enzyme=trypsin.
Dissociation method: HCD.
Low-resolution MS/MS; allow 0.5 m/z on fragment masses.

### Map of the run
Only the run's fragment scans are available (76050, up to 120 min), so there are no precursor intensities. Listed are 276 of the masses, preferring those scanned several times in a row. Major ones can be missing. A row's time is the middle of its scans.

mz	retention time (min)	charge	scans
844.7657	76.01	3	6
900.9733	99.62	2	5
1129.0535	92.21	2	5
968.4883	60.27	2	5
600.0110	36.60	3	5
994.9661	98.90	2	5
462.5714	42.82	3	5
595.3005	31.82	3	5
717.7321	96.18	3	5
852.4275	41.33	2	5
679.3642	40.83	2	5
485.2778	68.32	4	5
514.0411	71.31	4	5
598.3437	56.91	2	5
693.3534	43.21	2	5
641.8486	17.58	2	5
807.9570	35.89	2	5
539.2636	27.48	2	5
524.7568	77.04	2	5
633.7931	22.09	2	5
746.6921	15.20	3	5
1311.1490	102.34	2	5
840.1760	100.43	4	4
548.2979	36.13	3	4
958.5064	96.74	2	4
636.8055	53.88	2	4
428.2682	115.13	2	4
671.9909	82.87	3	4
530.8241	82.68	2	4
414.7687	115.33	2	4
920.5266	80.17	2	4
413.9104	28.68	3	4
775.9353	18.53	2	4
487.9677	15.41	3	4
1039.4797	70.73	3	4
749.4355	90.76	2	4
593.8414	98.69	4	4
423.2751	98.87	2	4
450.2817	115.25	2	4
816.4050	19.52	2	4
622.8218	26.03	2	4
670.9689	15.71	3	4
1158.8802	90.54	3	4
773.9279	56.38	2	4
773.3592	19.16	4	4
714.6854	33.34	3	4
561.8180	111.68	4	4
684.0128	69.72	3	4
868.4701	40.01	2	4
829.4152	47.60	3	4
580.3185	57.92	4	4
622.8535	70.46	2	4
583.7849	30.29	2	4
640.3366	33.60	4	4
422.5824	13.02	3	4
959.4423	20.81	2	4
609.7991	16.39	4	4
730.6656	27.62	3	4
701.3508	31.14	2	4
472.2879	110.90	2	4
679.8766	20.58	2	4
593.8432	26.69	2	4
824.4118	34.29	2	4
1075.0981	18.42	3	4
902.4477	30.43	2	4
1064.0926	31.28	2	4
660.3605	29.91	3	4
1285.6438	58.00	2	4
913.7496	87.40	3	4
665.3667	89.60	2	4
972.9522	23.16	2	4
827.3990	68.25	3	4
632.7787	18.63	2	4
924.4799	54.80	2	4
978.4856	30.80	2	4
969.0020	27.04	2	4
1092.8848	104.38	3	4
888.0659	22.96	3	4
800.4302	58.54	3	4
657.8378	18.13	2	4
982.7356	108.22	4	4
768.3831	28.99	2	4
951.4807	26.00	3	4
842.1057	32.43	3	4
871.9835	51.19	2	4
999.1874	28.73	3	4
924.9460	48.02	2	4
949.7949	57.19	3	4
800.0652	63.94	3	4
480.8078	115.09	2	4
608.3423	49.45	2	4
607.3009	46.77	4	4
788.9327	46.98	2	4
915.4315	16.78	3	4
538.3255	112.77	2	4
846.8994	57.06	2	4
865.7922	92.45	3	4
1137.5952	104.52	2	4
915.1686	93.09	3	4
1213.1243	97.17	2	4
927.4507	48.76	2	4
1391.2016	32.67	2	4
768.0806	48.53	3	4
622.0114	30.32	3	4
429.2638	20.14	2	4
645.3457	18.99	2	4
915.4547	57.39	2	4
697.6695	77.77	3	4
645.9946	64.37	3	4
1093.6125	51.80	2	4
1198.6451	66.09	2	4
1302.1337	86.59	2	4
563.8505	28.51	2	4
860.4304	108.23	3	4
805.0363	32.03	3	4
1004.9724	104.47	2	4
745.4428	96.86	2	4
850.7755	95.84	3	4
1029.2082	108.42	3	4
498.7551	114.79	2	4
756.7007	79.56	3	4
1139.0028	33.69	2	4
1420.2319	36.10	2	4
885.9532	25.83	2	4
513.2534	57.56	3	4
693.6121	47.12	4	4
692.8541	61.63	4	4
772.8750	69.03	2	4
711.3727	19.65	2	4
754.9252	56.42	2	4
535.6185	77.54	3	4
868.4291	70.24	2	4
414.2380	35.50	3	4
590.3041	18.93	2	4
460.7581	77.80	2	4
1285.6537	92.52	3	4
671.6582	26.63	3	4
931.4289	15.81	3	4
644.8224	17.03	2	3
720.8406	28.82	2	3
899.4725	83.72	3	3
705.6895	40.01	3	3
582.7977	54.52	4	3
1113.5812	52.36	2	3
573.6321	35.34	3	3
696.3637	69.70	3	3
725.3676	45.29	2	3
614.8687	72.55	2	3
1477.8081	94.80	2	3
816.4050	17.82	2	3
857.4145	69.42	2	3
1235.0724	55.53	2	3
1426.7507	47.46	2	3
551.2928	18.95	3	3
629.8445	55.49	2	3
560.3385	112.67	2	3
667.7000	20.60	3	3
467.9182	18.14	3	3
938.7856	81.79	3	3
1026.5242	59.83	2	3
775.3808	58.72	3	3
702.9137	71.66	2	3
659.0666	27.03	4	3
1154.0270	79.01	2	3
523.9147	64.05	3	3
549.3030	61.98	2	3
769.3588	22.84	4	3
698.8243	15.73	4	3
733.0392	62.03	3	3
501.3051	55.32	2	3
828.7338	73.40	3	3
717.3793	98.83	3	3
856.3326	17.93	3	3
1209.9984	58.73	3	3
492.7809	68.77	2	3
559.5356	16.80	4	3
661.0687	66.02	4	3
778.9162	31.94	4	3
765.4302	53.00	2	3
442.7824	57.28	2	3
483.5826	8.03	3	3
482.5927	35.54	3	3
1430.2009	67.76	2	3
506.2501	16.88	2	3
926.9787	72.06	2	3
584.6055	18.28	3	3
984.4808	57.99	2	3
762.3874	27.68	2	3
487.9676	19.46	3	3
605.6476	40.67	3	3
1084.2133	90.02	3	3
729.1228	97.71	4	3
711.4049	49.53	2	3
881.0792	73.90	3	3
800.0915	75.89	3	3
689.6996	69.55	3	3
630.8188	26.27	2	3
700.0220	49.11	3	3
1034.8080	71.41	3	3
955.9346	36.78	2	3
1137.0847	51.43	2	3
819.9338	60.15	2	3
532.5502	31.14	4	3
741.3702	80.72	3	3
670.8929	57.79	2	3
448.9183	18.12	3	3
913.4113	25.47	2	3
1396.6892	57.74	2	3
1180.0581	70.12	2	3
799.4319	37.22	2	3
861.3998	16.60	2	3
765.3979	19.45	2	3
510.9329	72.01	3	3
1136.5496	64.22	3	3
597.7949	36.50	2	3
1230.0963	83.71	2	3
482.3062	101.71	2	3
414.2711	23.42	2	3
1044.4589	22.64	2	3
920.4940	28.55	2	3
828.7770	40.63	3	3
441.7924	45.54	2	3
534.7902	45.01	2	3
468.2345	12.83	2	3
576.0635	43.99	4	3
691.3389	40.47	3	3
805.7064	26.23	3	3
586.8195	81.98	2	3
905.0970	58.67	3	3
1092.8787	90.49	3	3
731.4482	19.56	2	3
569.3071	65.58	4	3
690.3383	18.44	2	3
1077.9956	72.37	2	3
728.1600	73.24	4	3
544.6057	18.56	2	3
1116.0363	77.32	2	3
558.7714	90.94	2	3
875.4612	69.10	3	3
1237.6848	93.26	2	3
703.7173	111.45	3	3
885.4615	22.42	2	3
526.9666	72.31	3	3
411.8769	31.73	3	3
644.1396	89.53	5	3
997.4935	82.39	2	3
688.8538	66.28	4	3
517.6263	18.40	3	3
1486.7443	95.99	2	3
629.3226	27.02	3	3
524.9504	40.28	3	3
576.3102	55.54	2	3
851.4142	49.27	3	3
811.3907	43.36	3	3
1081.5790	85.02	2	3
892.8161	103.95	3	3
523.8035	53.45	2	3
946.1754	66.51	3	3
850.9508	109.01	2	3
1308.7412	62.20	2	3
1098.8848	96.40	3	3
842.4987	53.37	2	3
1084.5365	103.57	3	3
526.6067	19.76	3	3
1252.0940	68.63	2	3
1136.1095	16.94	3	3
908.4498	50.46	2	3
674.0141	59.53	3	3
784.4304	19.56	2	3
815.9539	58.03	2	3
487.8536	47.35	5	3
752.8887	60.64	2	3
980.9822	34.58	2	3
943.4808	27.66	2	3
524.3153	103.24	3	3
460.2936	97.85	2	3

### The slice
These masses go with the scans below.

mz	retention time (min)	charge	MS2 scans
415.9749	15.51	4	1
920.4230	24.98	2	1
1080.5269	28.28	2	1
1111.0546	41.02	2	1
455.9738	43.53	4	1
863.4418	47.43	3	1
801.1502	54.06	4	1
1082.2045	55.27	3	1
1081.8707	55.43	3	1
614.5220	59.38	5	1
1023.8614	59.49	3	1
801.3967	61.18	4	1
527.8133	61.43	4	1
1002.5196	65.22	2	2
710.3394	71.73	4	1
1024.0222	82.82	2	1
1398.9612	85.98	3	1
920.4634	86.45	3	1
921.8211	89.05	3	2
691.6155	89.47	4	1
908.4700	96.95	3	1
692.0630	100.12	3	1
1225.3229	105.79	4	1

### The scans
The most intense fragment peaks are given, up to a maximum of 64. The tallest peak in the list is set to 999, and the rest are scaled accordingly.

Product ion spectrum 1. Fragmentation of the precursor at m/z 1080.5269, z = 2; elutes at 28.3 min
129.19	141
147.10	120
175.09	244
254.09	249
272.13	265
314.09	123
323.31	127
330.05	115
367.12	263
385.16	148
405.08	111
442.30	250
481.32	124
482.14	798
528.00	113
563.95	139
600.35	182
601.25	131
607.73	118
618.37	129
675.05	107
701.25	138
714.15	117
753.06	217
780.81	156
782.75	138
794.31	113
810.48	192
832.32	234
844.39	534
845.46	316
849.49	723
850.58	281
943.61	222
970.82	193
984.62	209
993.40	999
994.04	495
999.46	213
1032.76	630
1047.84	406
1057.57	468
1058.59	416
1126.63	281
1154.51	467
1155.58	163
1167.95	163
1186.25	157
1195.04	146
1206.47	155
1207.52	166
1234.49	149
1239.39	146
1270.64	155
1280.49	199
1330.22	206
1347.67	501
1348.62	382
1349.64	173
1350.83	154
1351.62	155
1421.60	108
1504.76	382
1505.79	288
Likeliest peptide: SSPPATDPGPVPSSPSQEPPTK
Estimated confidence: probable, 90%
Also possible: none in contention
Matched peaks: 129.19 [y1-H2O+] | 147.10 [y1+ or a2+] | 175.09 [b2+] | 254.09 [b3-H2O+] | 272.13 [b3+] | 442.30 [y4+] | 618.37 [y12-H2O++] | 753.06 [y15++] | 810.48 [b9+ or y16++] | 984.62 [y20-H2O++] | 993.40 [y20++] | 1057.57 [y10+] | 1154.51 [y11+] | 1155.58 [y11+ isotope] | 1504.76 [y15+] | 1505.79 [y15+ isotope]

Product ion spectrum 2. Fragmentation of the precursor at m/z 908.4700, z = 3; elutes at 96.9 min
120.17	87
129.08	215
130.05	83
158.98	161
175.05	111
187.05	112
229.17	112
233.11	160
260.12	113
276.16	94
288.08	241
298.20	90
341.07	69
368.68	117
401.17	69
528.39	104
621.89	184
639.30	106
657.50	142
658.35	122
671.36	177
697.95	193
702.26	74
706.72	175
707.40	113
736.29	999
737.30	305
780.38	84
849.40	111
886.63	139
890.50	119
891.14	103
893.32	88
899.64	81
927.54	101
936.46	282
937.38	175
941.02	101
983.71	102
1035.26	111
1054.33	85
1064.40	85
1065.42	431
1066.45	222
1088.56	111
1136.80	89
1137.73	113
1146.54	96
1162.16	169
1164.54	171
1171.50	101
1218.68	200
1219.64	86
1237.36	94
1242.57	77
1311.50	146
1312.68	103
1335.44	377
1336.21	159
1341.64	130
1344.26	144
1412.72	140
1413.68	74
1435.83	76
Likeliest peptide: TWLGNSAGRIDAVAFVESIPFSETR
Estimated confidence: probable, 90%
Also possible: none in contention
Matched peaks: 120.17 [imm(F)] | 158.98 [imm(W)] | 175.05 [y1+] | 260.12 [a2+] | 276.16 [y2+] | 288.08 [b2+] | 368.68 [y6++] | 401.17 [b3+] | 621.89 [b12++] | 639.30 [y5+] | 671.36 [b13++] | 697.95 [b14-H2O++] | 702.26 [a7+] | 706.72 [b14++] | 736.29 [y6+] | 737.30 [y6+ isotope] | 780.38 [b15++] | 849.40 [y7+] | 891.14 [y16++] | 936.46 [y8+] | 937.38 [y8+ isotope] | 1065.42 [y9+] | 1066.45 [y9+ isotope] | 1146.54 [y10-H2O+] | 1162.16 [y22++] | 1164.54 [y10+] | 1171.50 [b11+] | 1218.68 [y23++] | 1242.57 [b12+] | 1311.50 [y11+ or y24++] | 1341.64 [b13+] | 1412.72 [b14+] | 1413.68 [b14+ isotope]

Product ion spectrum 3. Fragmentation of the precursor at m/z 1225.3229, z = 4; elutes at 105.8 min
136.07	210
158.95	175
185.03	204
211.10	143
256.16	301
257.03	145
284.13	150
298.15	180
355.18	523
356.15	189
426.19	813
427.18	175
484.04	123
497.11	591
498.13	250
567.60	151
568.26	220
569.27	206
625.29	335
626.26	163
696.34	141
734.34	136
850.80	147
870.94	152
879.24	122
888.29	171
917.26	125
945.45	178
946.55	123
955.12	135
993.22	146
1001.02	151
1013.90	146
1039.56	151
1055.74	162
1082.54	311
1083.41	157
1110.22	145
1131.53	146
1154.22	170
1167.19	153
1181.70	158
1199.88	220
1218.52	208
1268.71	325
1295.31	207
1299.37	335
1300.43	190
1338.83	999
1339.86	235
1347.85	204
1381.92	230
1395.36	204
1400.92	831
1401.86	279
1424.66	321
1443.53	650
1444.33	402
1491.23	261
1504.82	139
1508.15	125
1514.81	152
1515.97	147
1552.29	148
Likeliest peptide: unknown

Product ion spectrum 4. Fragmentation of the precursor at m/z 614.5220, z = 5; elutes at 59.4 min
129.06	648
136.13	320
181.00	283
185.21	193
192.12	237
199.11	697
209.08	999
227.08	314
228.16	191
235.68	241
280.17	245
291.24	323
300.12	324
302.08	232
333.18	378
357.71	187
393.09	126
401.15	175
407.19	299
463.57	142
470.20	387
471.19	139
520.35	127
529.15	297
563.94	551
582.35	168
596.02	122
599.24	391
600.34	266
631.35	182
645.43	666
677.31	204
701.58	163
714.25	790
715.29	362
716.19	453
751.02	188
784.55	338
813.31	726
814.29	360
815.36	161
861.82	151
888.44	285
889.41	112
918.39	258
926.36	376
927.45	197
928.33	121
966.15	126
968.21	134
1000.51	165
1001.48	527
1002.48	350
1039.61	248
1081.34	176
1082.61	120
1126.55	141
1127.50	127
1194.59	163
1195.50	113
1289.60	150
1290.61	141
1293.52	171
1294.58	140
Likeliest peptide: AHALFTRDVDYIVKDGEVIIVDEHTGR
Estimated confidence: confident, 99%
Also possible: none in contention
Matched peaks: 136.13 [imm(Y)] | 181.00 [a2+] | 209.08 [b2+] | 235.68 [y4++] | 280.17 [b3+] | 300.12 [y5++] | 333.18 [y3+] | 357.71 [y6++] | 393.09 [b4+] | 407.19 [y7++] | 470.20 [y4+] | 471.19 [y4+ isotope] | 520.35 [y9++] | 563.94 [b10++] | 599.24 [y5+] | 645.43 [b11++] | 677.31 [b18+++] | 714.25 [y6+] | 715.29 [y6+ isotope] | 784.55 [y14++] | 813.31 [y7+] | 814.29 [y7+ isotope] | 926.36 [y8+] | 927.45 [y8+ isotope] | 966.15 [b17++] | 1039.61 [y9+] | 1126.55 [b10+] | 1127.50 [b10+ isotope] | 1289.60 [b11+] | 1290.61 [b11+ isotope]

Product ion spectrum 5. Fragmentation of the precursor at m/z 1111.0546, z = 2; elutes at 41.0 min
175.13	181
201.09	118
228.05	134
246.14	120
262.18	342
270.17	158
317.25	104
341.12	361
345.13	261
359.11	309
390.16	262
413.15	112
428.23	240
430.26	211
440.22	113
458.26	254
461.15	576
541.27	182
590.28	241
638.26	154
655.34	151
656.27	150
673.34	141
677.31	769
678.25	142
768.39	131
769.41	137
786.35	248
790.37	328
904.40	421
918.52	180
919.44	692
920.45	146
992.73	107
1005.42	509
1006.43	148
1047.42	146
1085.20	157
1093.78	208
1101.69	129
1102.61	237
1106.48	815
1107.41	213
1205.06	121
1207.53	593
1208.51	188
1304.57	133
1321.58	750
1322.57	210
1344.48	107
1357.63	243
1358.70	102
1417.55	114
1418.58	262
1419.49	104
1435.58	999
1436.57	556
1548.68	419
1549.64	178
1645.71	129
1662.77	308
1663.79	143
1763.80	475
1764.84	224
Likeliest peptide: unknown

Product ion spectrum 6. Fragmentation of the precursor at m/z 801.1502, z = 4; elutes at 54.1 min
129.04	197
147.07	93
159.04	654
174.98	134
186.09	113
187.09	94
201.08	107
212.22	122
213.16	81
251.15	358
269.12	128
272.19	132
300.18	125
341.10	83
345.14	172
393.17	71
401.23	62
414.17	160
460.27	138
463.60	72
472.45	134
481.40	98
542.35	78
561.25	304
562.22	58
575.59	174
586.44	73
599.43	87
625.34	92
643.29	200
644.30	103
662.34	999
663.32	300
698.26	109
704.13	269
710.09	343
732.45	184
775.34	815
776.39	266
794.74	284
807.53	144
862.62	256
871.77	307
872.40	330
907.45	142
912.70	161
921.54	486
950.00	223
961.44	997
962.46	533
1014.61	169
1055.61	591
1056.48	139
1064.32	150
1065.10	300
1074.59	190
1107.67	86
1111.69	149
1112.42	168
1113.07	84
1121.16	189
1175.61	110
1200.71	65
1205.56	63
Likeliest peptide: LHYQTPNKSEQEGTEVGQTLWLTTDVAR
Estimated confidence: confident, 99%
Also possible: none in contention
Matched peaks: 159.04 [imm(W)] | 174.98 [y1+] | 251.15 [b2+] | 345.14 [y3+] | 414.17 [b3+] | 460.27 [y4+] | 481.40 [y8++] | 542.35 [b4+] | 561.25 [y5+] | 562.22 [y5+ isotope] | 625.34 [b5-H2O+] | 643.29 [b5+] | 662.34 [y6+] | 663.32 [y6+ isotope] | 710.09 [b19+++] | 775.34 [y7+] | 776.39 [y7+ isotope] | 807.53 [b14++] | 872.40 [b15++] | 921.54 [b16++] | 950.00 [b17++] | 961.44 [y8+] | 962.46 [y8+ isotope] | 1055.61 [b19-H2O++] | 1074.59 [y9+] | 1121.16 [b20++] | 1175.61 [y10+]

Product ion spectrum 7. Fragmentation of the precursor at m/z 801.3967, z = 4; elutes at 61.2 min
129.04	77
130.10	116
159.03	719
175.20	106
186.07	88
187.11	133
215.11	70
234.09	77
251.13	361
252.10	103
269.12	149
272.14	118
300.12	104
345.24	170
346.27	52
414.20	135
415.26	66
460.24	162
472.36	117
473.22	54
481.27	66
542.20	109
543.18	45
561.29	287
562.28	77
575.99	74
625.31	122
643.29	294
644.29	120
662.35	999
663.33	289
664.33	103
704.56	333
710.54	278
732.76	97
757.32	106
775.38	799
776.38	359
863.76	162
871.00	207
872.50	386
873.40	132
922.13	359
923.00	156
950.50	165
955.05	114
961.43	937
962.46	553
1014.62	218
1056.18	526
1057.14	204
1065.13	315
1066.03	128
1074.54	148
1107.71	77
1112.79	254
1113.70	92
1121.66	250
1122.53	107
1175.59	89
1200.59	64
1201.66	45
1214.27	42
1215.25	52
Against scan 6, this peptide measures about 0.99 Da heavier. Shared peaks include scan 6's y4+, y5+, y6+, y7+, y8+, y8++, y9+ and y10+.
Likeliest peptide: LHYQTPN(deam)KSEQEGTEVGQTLWLTTDVAR
Estimated confidence: possible, 60%
Also possible: LHYQTPNKSEQ(deam)EGTEVGQTLWLTTDVAR - unlikely, 30%
The fragments leave the site open.
Matched peaks, assuming the first: 159.03 [imm(W)] | 175.20 [y1+] | 234.09 [b2-NH3+] | 251.13 [b2+] | 272.14 [b4++ or y5-H2O++] | 345.24 [y3+] | 414.20 [b3+] | 460.24 [y4+] | 481.27 [y8++] | 542.20 [b4+] | 561.29 [y5+] | 562.28 [y5+ isotope] | 625.31 [b5-H2O+] | 643.29 [b5+] | 662.35 [y6+] | 663.33 [y6+ isotope] | 710.54 [b19+++] | 757.32 [b13++ or y7-H2O+] | 775.38 [y7+] | 776.38 [y7+ isotope] | 872.50 [b15++] | 922.13 [b16++] | 950.50 [b17++] | 961.43 [y8+] | 962.46 [y8+ isotope] | 1014.62 [b18++] | 1056.18 [b19-H2O++] | 1065.13 [b19++] | 1074.54 [y9+] | 1121.66 [b20++] | 1175.59 [y10+]

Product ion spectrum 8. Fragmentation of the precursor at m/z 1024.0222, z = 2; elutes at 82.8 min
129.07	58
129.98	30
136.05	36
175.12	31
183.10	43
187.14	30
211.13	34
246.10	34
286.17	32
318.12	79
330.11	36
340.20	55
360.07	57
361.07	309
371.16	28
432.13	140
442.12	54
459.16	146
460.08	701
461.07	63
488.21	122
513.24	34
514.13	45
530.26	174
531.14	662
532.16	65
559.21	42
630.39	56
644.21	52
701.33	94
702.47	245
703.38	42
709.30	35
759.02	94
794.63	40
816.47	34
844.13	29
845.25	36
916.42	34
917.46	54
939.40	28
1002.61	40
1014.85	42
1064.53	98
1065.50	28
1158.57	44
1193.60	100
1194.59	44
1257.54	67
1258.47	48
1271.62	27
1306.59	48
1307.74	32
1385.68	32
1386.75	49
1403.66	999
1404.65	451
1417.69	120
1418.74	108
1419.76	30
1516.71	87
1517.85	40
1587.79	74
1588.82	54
Likeliest peptide: (carb)-SDDVALPLEFTDAAANKVK
Estimated confidence: probable, 85%
Also possible: none in contention
Matched peaks: 129.07 [y1-H2O+] | 361.07 [b3+] | 432.13 [a4+] | 442.12 [b4-H2O+] | 459.16 [y9++] | 460.08 [b4+] | 461.07 [b4+ isotope] | 488.21 [y4+] | 513.24 [b5-H2O+] | 514.13 [b5-NH3+] | 531.14 [b5+] | 532.16 [b5+ isotope] | 559.21 [y5+] | 630.39 [y6+] | 644.21 [b6+] | 701.33 [y7+] | 702.47 [y13++] | 759.02 [y14++] | 816.47 [y8+] | 844.13 [y16++] | 917.46 [y9+] | 1064.53 [y10+] | 1065.50 [y10+ isotope] | 1193.60 [y11+] | 1194.59 [y11+ isotope] | 1306.59 [y12+] | 1307.74 [y12+ isotope] | 1385.68 [y13-H2O+] | 1386.75 [y13-NH3+] | 1403.66 [y13+] | 1404.65 [y13+ isotope] | 1417.69 [b13+] | 1418.74 [b13+ isotope] | 1516.71 [y14+] | 1517.85 [y14+ isotope] | 1587.79 [y15+] | 1588.82 [y15+ isotope]

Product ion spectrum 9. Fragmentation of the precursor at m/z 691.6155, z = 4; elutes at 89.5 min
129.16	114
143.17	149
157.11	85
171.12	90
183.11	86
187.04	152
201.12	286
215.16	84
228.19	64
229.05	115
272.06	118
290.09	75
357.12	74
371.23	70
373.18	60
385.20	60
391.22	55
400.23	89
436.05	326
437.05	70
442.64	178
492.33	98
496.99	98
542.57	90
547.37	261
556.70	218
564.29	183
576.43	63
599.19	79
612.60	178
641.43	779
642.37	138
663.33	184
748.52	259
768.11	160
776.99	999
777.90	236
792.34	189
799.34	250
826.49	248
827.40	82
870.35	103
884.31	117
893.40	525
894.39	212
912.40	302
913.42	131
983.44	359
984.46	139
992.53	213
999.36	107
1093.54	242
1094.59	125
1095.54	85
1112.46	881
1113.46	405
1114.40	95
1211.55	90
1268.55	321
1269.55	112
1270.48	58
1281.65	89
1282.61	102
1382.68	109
Likeliest peptide: LDDVREALAEVGITGMTVTEVKGFGR
Estimated confidence: confident, 99%
Also possible: none in contention
Matched peaks: 157.11 [y1-H2O+] | 201.12 [a2+] | 229.05 [b2+] | 391.22 [b7-H2O++] | 400.23 [b7++] | 436.05 [y4+] | 437.05 [y4+ isotope] | 492.33 [b9++] | 496.99 [y9++] | 556.70 [b10++] | 564.29 [y5+] | 599.19 [b5+] | 641.43 [y12++] | 663.33 [y6+] | 748.52 [y14++] | 776.99 [y15++] | 792.34 [y7+] | 799.34 [b7+] | 826.49 [y16++] | 893.40 [y8+] | 912.40 [b8+] | 913.42 [b8+ isotope] | 983.44 [b9+] | 984.46 [b9+ isotope] | 992.53 [y9+] | 1093.54 [y10+] | 1094.59 [y10+ isotope] | 1112.46 [b10+] | 1113.46 [b10+ isotope] | 1211.55 [b11+] | 1268.55 [b12+] | 1269.55 [b12+ isotope] | 1281.65 [y12+] | 1382.68 [y13+]

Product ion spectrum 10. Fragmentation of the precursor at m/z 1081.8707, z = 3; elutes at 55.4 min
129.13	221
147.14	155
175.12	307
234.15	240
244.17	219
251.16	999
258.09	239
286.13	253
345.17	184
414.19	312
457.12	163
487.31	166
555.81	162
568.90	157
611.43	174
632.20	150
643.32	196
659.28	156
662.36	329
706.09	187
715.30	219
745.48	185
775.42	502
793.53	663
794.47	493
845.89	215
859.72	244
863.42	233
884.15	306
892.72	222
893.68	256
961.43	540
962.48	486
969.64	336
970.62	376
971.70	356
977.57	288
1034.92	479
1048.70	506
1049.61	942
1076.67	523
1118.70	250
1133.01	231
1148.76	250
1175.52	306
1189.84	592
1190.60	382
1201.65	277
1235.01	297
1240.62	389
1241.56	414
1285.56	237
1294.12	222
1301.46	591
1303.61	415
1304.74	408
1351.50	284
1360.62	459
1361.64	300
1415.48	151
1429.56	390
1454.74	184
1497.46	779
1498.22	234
Against scan 6, the neutral mass is about 42.02 Da heavier. The peaks in common include scan 6's b3+, b5+, y1+, y3+, y6+, y7+, y8+ and y10+.
Likeliest peptide: LHYQTPNK(ac)SEQEGTEVGQTLWLTTDVAR
Estimated confidence: possible, 55%
Also possible: none in contention
Matched peaks: 175.12 [y1+] | 251.16 [b2+] | 345.17 [y3+] | 414.19 [b3+] | 643.32 [b5+] | 662.36 [y6+] | 775.42 [y7+] | 845.89 [y15++] | 892.72 [b15++] | 961.43 [y8+] | 1034.92 [b18++] | 1133.01 [b20-H2O++] | 1175.52 [y10+] | 1235.01 [b21++] | 1240.62 [b10+] | 1285.56 [y11-H2O+] | 1301.46 [y23++] | 1303.61 [y11+] | 1304.74 [y11+ isotope] | 1351.50 [y24++ or b11-NH3+] | 1360.62 [y12+] | 1361.64 [y12+ isotope] | 1415.48 [y25++] | 1497.46 [y26++]

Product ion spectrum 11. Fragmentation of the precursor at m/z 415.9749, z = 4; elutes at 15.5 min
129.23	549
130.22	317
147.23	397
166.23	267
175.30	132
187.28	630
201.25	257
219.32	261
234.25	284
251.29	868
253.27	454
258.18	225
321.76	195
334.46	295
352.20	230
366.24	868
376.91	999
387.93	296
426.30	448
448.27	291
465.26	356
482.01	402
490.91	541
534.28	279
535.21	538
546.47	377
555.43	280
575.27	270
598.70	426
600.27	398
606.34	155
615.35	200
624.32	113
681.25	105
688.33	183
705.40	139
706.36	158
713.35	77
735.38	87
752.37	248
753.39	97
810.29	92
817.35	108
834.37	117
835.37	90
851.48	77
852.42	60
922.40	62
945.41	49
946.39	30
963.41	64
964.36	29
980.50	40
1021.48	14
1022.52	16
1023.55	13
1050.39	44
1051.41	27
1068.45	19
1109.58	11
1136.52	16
Likeliest peptide: LHDVSEEVHRALQK
Estimated confidence: confident, 99%
Also possible: none in contention
Matched peaks: 129.23 [y1-H2O+] | 147.23 [y1+] | 251.29 [b2+] | 258.18 [y2-NH3+] | 366.24 [b3+] | 376.91 [y6++] | 426.30 [y7++] | 465.26 [b4+] | 490.91 [y8++] | 534.28 [b5-H2O+] | 555.43 [y9++] | 598.70 [y10++] | 615.35 [y5+] | 681.25 [b6+] | 706.36 [y12++] | 735.38 [y6-NH3+] | 752.37 [y6+] | 753.39 [y6+ isotope] | 810.29 [b7+] | 851.48 [y7+] | 980.50 [y8+] | 1109.58 [y9+]

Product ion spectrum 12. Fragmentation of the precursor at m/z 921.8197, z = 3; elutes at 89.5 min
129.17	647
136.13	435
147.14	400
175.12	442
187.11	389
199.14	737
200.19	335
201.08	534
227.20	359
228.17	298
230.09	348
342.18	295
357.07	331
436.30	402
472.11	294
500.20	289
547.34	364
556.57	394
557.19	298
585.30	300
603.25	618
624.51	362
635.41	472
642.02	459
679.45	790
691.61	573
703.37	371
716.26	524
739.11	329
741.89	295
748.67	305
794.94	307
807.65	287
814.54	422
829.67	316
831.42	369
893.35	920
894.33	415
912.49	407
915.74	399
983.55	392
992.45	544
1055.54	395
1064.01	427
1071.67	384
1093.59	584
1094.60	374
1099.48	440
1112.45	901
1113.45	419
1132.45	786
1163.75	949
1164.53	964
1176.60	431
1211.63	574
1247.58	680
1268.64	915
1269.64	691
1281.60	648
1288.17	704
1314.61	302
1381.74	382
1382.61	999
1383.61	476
The same neutral mass as scan 9, in a different charge state and at about the same time. Shared peaks include scan 9's b11+, y4+, y8+, y9+, y10+, y12+, y13+ and y14++.
Likeliest peptide: LDDVREALAEVGITGMTVTEVKGFGR
Estimated confidence: probable, 90%
Also possible: none in contention
Matched peaks: 175.12 [y1+] | 201.08 [a2+] | 436.30 [y4+] | 557.19 [b10++] | 679.45 [y20+++] | 691.61 [b13++ or y13++] | 741.89 [b14++] | 748.67 [y14++] | 807.65 [y23+++] | 893.35 [y8+] | 894.33 [y8+ isotope] | 912.49 [b8+] | 915.74 [prec-H2O+++] | 992.45 [y9+] | 1093.59 [y10+] | 1094.60 [y10+ isotope] | 1112.45 [b10+] | 1113.45 [b10+ isotope] | 1164.53 [b22++] | 1211.63 [b11+] | 1268.64 [b12+ or y24++] | 1281.60 [y12+] | 1381.74 [b13+] | 1382.61 [y13+] | 1383.61 [y13+ isotope]

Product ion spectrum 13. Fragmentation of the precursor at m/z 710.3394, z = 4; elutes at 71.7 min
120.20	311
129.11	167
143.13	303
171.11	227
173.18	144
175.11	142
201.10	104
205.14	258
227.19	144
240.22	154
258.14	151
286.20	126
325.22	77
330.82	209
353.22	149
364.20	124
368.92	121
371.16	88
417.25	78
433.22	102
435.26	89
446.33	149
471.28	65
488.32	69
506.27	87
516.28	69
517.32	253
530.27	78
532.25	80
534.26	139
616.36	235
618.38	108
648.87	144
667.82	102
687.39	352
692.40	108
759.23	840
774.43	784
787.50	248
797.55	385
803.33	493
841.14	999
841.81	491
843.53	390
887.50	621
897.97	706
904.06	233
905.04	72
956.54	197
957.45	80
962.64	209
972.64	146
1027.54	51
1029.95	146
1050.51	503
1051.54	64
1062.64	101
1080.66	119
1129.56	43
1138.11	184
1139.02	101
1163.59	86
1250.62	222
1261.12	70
Likeliest peptide: FGIDMN(deam)TDHTLEEVGKQFDVTRER
Estimated confidence: probable, 85%
Also possible: none in contention
Matched peaks: 120.20 [imm(F)] | 175.11 [y1+] | 205.14 [b2+] | 286.20 [y2-H2O+] | 330.82 [y5++] | 433.22 [b4+] | 618.38 [y10++] | 648.87 [y16+++] | 667.82 [y11++] | 687.39 [y17+++] | 759.23 [y19+++] | 841.14 [y21+++] | 897.97 [y23+++] | 904.06 [y15++] | 972.64 [y16++] | 1029.95 [y17++] | 1050.51 [y8+] | 1051.54 [y8+ isotope] | 1080.66 [y18++] | 1138.11 [y19++] | 1261.12 [y21++]

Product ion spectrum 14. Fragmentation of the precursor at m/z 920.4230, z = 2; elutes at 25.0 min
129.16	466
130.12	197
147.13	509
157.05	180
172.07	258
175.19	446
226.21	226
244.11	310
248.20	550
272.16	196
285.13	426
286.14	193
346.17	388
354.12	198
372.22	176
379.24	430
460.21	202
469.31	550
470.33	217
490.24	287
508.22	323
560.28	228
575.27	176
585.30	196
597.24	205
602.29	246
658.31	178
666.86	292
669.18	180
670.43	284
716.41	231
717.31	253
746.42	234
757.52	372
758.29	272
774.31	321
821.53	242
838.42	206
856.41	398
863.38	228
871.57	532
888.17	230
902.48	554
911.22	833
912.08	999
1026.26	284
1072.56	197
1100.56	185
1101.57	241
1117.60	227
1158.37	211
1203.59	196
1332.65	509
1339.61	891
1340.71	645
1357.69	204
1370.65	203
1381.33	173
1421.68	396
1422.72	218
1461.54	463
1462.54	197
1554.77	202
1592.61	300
Likeliest peptide: RPTGMLTNSNMEEMTK
Estimated confidence: confident, 99%
Also possible: none in contention
Matched peaks: 129.16 [a1+] | 147.13 [y1+] | 226.21 [a2+] | 248.20 [y2+] | 379.24 [y3+] | 490.24 [y4-H2O+] | 508.22 [y4+] | 602.29 [b11++] | 666.86 [b12++] | 757.52 [b7+] | 871.57 [b8+] | 911.22 [prec-H2O++] | 1072.56 [b10+] | 1203.59 [b11+] | 1332.65 [b12+] | 1461.54 [b13+] | 1462.54 [b13+ isotope] | 1592.61 [b14+]

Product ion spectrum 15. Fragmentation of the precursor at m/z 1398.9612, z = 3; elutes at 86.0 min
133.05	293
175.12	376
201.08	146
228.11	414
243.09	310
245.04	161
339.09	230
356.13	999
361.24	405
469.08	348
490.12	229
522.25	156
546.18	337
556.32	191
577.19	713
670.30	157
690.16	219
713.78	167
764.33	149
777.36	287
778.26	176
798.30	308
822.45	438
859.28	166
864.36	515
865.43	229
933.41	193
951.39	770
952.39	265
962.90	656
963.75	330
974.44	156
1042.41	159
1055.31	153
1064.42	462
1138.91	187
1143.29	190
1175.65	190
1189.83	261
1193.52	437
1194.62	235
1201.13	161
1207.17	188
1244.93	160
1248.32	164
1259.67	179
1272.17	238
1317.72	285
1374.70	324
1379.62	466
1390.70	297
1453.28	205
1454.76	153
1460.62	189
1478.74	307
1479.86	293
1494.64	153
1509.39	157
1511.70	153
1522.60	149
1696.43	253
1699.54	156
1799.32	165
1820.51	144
Likeliest peptide: LNQLSNQVDNLRLADN(deam)DSDGSPMDSDGEELSSSISEWR
Estimated confidence: possible, 55%
Also possible: LNQLSNQVDN(deam)LRLADNDSDGSPMDSDGEELSSSISEWR - unlikely, 15%; LNQLSNQVDNLR(cit)LADNDSDGSPMDSDGEELSSSISEWR - unlikely, 15%
The fragments leave the site open.
Matched peaks, assuming the first: 175.12 [y1+] | 228.11 [b2+] | 339.09 [b3-NH3+] | 356.13 [b3+] | 361.24 [y2+] | 469.08 [b4+] | 490.12 [y3+] | 556.32 [b5+] | 577.19 [y4+] | 670.30 [b6+] | 690.16 [y5+ or y12++] | 777.36 [y6+] | 778.26 [y6+ isotope] | 798.30 [b7+] | 864.36 [y7+] | 865.43 [y7+ isotope] | 933.41 [y8-H2O+] | 951.39 [y8+] | 952.39 [y8+ isotope] | 962.90 [b17++ or y17++] | 1064.42 [y9+] | 1193.52 [y10+] | 1194.62 [y10+ isotope] | 1379.62 [y12+] | 1478.74 [y27++] | 1494.64 [y13+] | 1699.54 [y31++] | 1820.51 [y33++]

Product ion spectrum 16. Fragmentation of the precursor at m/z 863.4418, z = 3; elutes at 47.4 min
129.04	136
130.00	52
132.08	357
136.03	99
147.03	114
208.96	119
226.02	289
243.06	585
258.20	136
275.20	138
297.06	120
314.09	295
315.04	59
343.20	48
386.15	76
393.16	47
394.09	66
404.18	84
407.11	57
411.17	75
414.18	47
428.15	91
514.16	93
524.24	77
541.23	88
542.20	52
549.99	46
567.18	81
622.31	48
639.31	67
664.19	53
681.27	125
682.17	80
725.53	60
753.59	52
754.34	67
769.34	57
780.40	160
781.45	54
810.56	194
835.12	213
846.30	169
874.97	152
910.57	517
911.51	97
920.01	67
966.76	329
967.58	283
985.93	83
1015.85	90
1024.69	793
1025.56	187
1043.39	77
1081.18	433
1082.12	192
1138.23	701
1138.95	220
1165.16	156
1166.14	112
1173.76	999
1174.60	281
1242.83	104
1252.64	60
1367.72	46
Likeliest peptide: NQANLDIAEIRQQQSVVNYEQK
Estimated confidence: probable, 95%
Also possible: none in contention
Matched peaks: 129.04 [y1-H2O+] | 136.03 [imm(Y)] | 147.03 [y1+] | 226.02 [b2-NH3+] | 243.06 [b2+] | 258.20 [y2-NH3+] | 275.20 [y2+] | 297.06 [b3-NH3+] | 314.09 [b3+] | 386.15 [y3-H2O+] | 404.18 [y3+] | 411.17 [b4-NH3+] | 428.15 [b4+] | 524.24 [b5-NH3+] | 541.23 [b5+] | 567.18 [y4+] | 664.19 [y5-NH3+] | 681.27 [y5+] | 754.34 [y12++] | 769.34 [b7+] | 780.40 [y6+] | 781.45 [y6+ isotope] | 810.56 [y13++] | 846.30 [b15-H2O++] | 874.97 [y14++] | 910.57 [y15++] | 966.76 [y16++ or y8+] | 1024.69 [y17++] | 1081.18 [y18++] | 1138.23 [y19++] | 1173.76 [y20++]

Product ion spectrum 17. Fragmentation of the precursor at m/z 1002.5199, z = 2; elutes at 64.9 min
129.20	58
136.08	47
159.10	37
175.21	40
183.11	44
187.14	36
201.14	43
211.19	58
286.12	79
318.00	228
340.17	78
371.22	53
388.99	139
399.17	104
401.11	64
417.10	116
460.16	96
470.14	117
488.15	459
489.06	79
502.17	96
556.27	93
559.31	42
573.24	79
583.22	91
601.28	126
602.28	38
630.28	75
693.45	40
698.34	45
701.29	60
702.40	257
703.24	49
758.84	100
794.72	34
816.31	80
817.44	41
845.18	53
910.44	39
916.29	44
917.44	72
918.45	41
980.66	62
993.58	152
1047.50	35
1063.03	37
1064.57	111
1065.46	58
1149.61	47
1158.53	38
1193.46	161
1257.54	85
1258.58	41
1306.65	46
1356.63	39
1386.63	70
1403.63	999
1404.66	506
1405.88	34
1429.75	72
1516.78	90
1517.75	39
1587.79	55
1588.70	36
Compared with scan 8, the neutral mass is about 43.00 Da lighter. Recurring here: that scan's y9+, y10+, y11+, y12+, y13+, y13++, y14++ and y15+. Shifted by that mass: scan 8's b3+ to 318.00, b4+ to 417.10, b6+ to 601.28.
Likeliest peptide: SDDVALPLEFTDAAANKVK
Estimated confidence: probable, 95%
Also possible: none in contention
Matched peaks: 129.20 [y1-H2O+] | 175.21 [a2+] | 318.00 [b3+] | 388.99 [a4+] | 399.17 [b4-H2O+] | 417.10 [b4+] | 460.16 [a5+] | 470.14 [b5-H2O+] | 488.15 [b5+ or y4+] | 559.31 [y5+] | 573.24 [a6+] | 583.22 [b6-H2O+] | 601.28 [b6+] | 602.28 [b6+ isotope] | 630.28 [y6+] | 698.34 [b7+] | 701.29 [y7+] | 702.40 [y13++] | 758.84 [y14++] | 816.31 [y8+] | 817.44 [y8+ isotope] | 917.44 [y9+] | 918.45 [y9+ isotope] | 993.58 [prec-H2O++] | 1047.50 [y10-NH3+] | 1064.57 [y10+] | 1065.46 [y10+ isotope] | 1193.46 [y11+] | 1306.65 [y12+] | 1356.63 [b13-H2O+] | 1386.63 [y13-NH3+] | 1403.63 [y13+] | 1404.66 [y13+ isotope] | 1516.78 [y14+ or b15+] | 1587.79 [y15+] | 1588.70 [y15+ isotope]

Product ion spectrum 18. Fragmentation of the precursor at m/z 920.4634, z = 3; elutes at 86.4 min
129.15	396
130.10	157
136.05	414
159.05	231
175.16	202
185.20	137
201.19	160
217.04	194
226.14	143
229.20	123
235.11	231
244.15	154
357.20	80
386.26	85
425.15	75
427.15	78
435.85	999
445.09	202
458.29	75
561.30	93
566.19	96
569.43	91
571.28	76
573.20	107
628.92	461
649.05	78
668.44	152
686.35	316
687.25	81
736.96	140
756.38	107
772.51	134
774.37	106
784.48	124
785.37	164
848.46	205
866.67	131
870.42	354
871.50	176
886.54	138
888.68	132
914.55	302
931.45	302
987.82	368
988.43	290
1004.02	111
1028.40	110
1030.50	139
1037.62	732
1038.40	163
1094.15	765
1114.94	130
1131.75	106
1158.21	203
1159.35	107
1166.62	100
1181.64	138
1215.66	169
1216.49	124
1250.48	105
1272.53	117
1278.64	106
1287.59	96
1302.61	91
Likeliest peptide: TDLDKLVIEMETN(deam)GTIDPEEAIRR
Estimated confidence: probable, 90%
Also possible: none in contention
Matched peaks: 175.16 [y1+] | 217.04 [b2+] | 435.85 [y7++] | 445.09 [b4+] | 458.29 [y12+++] | 573.20 [b5+] | 628.92 [y11++] | 686.35 [b6+ or y12++] | 736.96 [y13++] | 756.38 [y6-NH3+] | 785.37 [b7+] | 848.46 [y22+++] | 870.42 [y7+] | 871.50 [y7+ isotope] | 914.55 [prec-H2O+++] | 931.45 [y16++] | 987.82 [y17++] | 1028.40 [y18-H2O++] | 1037.62 [y18++] | 1094.15 [y19++] | 1158.21 [y20++] | 1181.64 [y10-H2O+] | 1215.66 [y21++] | 1272.53 [y22++] | 1287.59 [b11+]

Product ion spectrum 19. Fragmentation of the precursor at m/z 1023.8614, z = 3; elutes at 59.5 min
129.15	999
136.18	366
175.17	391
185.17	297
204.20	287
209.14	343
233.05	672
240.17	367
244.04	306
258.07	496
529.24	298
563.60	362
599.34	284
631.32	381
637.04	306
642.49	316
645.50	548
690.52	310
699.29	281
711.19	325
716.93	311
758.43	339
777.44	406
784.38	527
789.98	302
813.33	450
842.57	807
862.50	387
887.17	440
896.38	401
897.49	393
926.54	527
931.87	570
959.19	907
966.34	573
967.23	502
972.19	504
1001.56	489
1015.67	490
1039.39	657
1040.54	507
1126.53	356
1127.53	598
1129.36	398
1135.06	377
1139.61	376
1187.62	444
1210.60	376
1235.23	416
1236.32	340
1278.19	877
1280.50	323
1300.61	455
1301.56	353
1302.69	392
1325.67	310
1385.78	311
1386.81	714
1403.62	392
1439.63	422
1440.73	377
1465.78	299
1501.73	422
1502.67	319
Likeliest peptide: AHALFTRDVDYIVKDGEVIIVDEHTGR picked at isotope +1
Estimated confidence: unlikely, 30%
Also possible: none in contention
Matched peaks: 136.18 [imm(Y)] | 175.17 [y1+] | 209.14 [b2+] | 599.34 [y5+] | 645.50 [b11++] | 784.38 [y14++] | 813.33 [y7+] | 926.54 [y8+] | 966.34 [b17++] | 972.19 [y17++] | 1015.67 [b18++] | 1039.39 [y9+] | 1040.54 [y9+ isotope] | 1126.53 [b10+] | 1300.61 [b23++] | 1439.63 [y13+] | 1440.73 [y13+ isotope] | 1501.73 [b13+] | 1502.67 [b13+ isotope]

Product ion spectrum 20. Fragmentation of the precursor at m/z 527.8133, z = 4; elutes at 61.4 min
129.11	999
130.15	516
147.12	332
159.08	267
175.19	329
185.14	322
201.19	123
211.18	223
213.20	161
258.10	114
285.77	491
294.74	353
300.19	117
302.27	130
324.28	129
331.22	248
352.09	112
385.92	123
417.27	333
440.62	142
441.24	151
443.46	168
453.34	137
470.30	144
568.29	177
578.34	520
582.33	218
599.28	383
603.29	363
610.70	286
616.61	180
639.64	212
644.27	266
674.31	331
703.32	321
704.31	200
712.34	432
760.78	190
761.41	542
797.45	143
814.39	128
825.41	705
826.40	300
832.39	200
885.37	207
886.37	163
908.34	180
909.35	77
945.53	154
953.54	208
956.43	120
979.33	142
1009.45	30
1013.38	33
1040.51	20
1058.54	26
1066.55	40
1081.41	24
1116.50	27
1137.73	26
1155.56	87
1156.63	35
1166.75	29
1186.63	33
Likeliest peptide: ERALELLKPLLEDEKALK
Estimated confidence: confident, 99%
Also possible: none in contention
Matched peaks: 129.11 [y1-H2O+] | 147.12 [y1+] | 258.10 [a2+] | 294.74 [y5++] | 300.19 [b5++] | 331.22 [y3+] | 352.09 [y6++] | 385.92 [y10+++] | 441.24 [y4-H2O+] | 470.30 [b4+] | 578.34 [y10++] | 582.33 [b10++ or b5-NH3+] | 599.28 [b5+] | 703.32 [y6+] | 712.34 [b6+] | 761.41 [b13++] | 797.45 [a7+] | 814.39 [y7-H2O+] | 825.41 [b7+ or b14++] | 832.39 [y7+] | 945.53 [y8+] | 953.54 [b8+] | 1040.51 [y9-H2O+] | 1058.54 [y9+] | 1137.73 [y10-H2O+] | 1155.56 [y10+] | 1156.63 [y10+ isotope]

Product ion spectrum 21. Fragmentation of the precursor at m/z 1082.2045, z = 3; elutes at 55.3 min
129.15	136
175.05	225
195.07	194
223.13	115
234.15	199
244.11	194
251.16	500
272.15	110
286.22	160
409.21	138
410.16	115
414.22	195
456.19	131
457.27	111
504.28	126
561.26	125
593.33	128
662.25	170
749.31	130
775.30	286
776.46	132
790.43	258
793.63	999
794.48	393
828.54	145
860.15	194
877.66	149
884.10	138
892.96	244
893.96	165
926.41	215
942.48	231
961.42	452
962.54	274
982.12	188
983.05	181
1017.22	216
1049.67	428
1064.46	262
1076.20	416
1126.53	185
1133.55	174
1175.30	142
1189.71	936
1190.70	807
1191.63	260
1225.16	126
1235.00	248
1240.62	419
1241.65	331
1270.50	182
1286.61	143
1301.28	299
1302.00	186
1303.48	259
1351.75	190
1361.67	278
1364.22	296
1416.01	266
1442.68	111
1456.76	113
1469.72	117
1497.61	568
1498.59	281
Compared with scan 6, this peptide measures about 43.02 Da heavier. Shared peaks include scan 6's b2+, b3+, y1+, y5+, y6+, y7+ and y8+.
Likeliest peptide: LHYQTPNK(carb)SEQEGTEVGQTLWLTTDVAR
Estimated confidence: likely, 70%
Also possible: none in contention
Matched peaks: 175.05 [y1+] | 223.13 [a2+] | 251.16 [b2+] | 414.22 [b3+] | 561.26 [y5+] | 662.25 [y6+] | 775.30 [y7+] | 776.46 [y7+ isotope] | 961.42 [y8+] | 962.54 [y8+ isotope] | 1076.20 [prec-H2O+++] | 1133.55 [b20-H2O++] | 1286.61 [y11-NH3+] | 1302.00 [y23++] | 1303.48 [y11+] | 1416.01 [y25++] | 1442.68 [y13-NH3+] | 1497.61 [y26++]

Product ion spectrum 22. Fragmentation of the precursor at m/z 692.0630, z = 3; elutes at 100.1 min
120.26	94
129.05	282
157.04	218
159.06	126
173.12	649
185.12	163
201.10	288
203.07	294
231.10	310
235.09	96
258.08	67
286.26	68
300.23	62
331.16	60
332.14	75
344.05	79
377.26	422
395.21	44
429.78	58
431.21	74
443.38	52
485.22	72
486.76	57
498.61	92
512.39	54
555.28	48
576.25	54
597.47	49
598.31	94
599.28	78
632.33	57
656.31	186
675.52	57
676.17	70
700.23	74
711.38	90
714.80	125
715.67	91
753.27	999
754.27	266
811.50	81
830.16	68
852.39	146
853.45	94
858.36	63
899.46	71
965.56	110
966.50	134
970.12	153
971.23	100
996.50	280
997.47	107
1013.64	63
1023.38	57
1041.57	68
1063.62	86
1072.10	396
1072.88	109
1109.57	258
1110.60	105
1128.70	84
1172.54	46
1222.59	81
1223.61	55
Likeliest peptide: GVEILKGLDAILVPGGFGYR
Estimated confidence: confident, 99%
Also possible: none in contention
Matched peaks: 129.05 [a2+] | 157.04 [b2+] | 258.08 [a3+] | 300.23 [y5++] | 377.26 [y7++] | 395.21 [y3+] | 498.61 [b10++] | 512.39 [b5+] | 555.28 [b11++] | 656.31 [y6+] | 753.27 [y7+] | 754.27 [y7+ isotope] | 852.39 [y8+] | 853.45 [y8+ isotope] | 965.56 [y9+] | 996.50 [b10+] | 997.47 [b10+ isotope] | 1109.57 [b11+] | 1110.60 [b11+ isotope] | 1222.59 [b12+] | 1223.61 [b12+ isotope]

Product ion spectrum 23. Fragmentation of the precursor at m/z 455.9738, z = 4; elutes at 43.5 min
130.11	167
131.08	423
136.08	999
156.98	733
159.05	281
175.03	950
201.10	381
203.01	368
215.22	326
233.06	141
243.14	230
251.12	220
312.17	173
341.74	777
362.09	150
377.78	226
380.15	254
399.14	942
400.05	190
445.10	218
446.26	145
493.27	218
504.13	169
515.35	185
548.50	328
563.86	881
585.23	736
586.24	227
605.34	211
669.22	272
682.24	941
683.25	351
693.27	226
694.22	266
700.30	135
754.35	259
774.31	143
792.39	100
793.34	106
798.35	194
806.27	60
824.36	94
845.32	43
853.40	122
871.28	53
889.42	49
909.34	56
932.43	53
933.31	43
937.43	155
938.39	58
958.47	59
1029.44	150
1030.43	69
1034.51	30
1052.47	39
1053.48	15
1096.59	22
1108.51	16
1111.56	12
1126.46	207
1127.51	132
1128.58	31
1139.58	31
Likeliest peptide: RLERQDELSSSEESR
Estimated confidence: likely, 80%
Also possible: none in contention
Matched peaks: 136.08 [b2++] | 156.98 [y1-H2O+] | 175.03 [y1+] | 399.14 [b3+] | 400.05 [b3+ isotope] | 694.22 [y6+] | 798.35 [b6+] | 909.34 [b7-H2O+]

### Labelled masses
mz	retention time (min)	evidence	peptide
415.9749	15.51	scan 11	LHDVSEEVHRALQK
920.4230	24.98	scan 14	RPTGMLTNSNMEEMTK
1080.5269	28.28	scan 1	SSPPATDPGPVPSSPSQEPPTK
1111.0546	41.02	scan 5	not assigned
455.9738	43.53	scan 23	RLERQDELSSSEESR (uncertain)
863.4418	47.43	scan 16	NQANLDIAEIRQQQSVVNYEQK
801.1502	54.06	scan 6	LHYQTPNKSEQEGTEVGQTLWLTTDVAR
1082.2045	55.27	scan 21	LHYQTPNK(carb)SEQEGTEVGQTLWLTTDVAR (uncertain)
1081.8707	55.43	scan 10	LHYQTPNK(ac)SEQEGTEVGQTLWLTTDVAR (uncertain)
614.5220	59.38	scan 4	AHALFTRDVDYIVKDGEVIIVDEHTGR
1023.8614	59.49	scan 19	AHALFTRDVDYIVKDGEVIIVDEHTGR picked at isotope +1 (only a guess)
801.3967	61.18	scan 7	LHYQTPN(deam)KSEQEGTEVGQTLWLTTDVAR (site uncertain)
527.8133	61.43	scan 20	ERALELLKPLLEDEKALK
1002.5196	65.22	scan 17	SDDVALPLEFTDAAANKVK
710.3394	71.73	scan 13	FGIDMN(deam)TDHTLEEVGKQFDVTRER
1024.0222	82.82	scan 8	(carb)-SDDVALPLEFTDAAANKVK
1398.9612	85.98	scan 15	LNQLSNQVDNLRLADN(deam)DSDGSPMDSDGEELSSSISEWR (site uncertain)
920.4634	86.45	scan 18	TDLDKLVIEMETN(deam)GTIDPEEAIRR
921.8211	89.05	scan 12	LDDVREALAEVGITGMTVTEVKGFGR
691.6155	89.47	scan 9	LDDVREALAEVGITGMTVTEVKGFGR
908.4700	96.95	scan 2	TWLGNSAGRIDAVAFVESIPFSETR
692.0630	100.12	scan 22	GVEILKGLDAILVPGGFGYR
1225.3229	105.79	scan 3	not assigned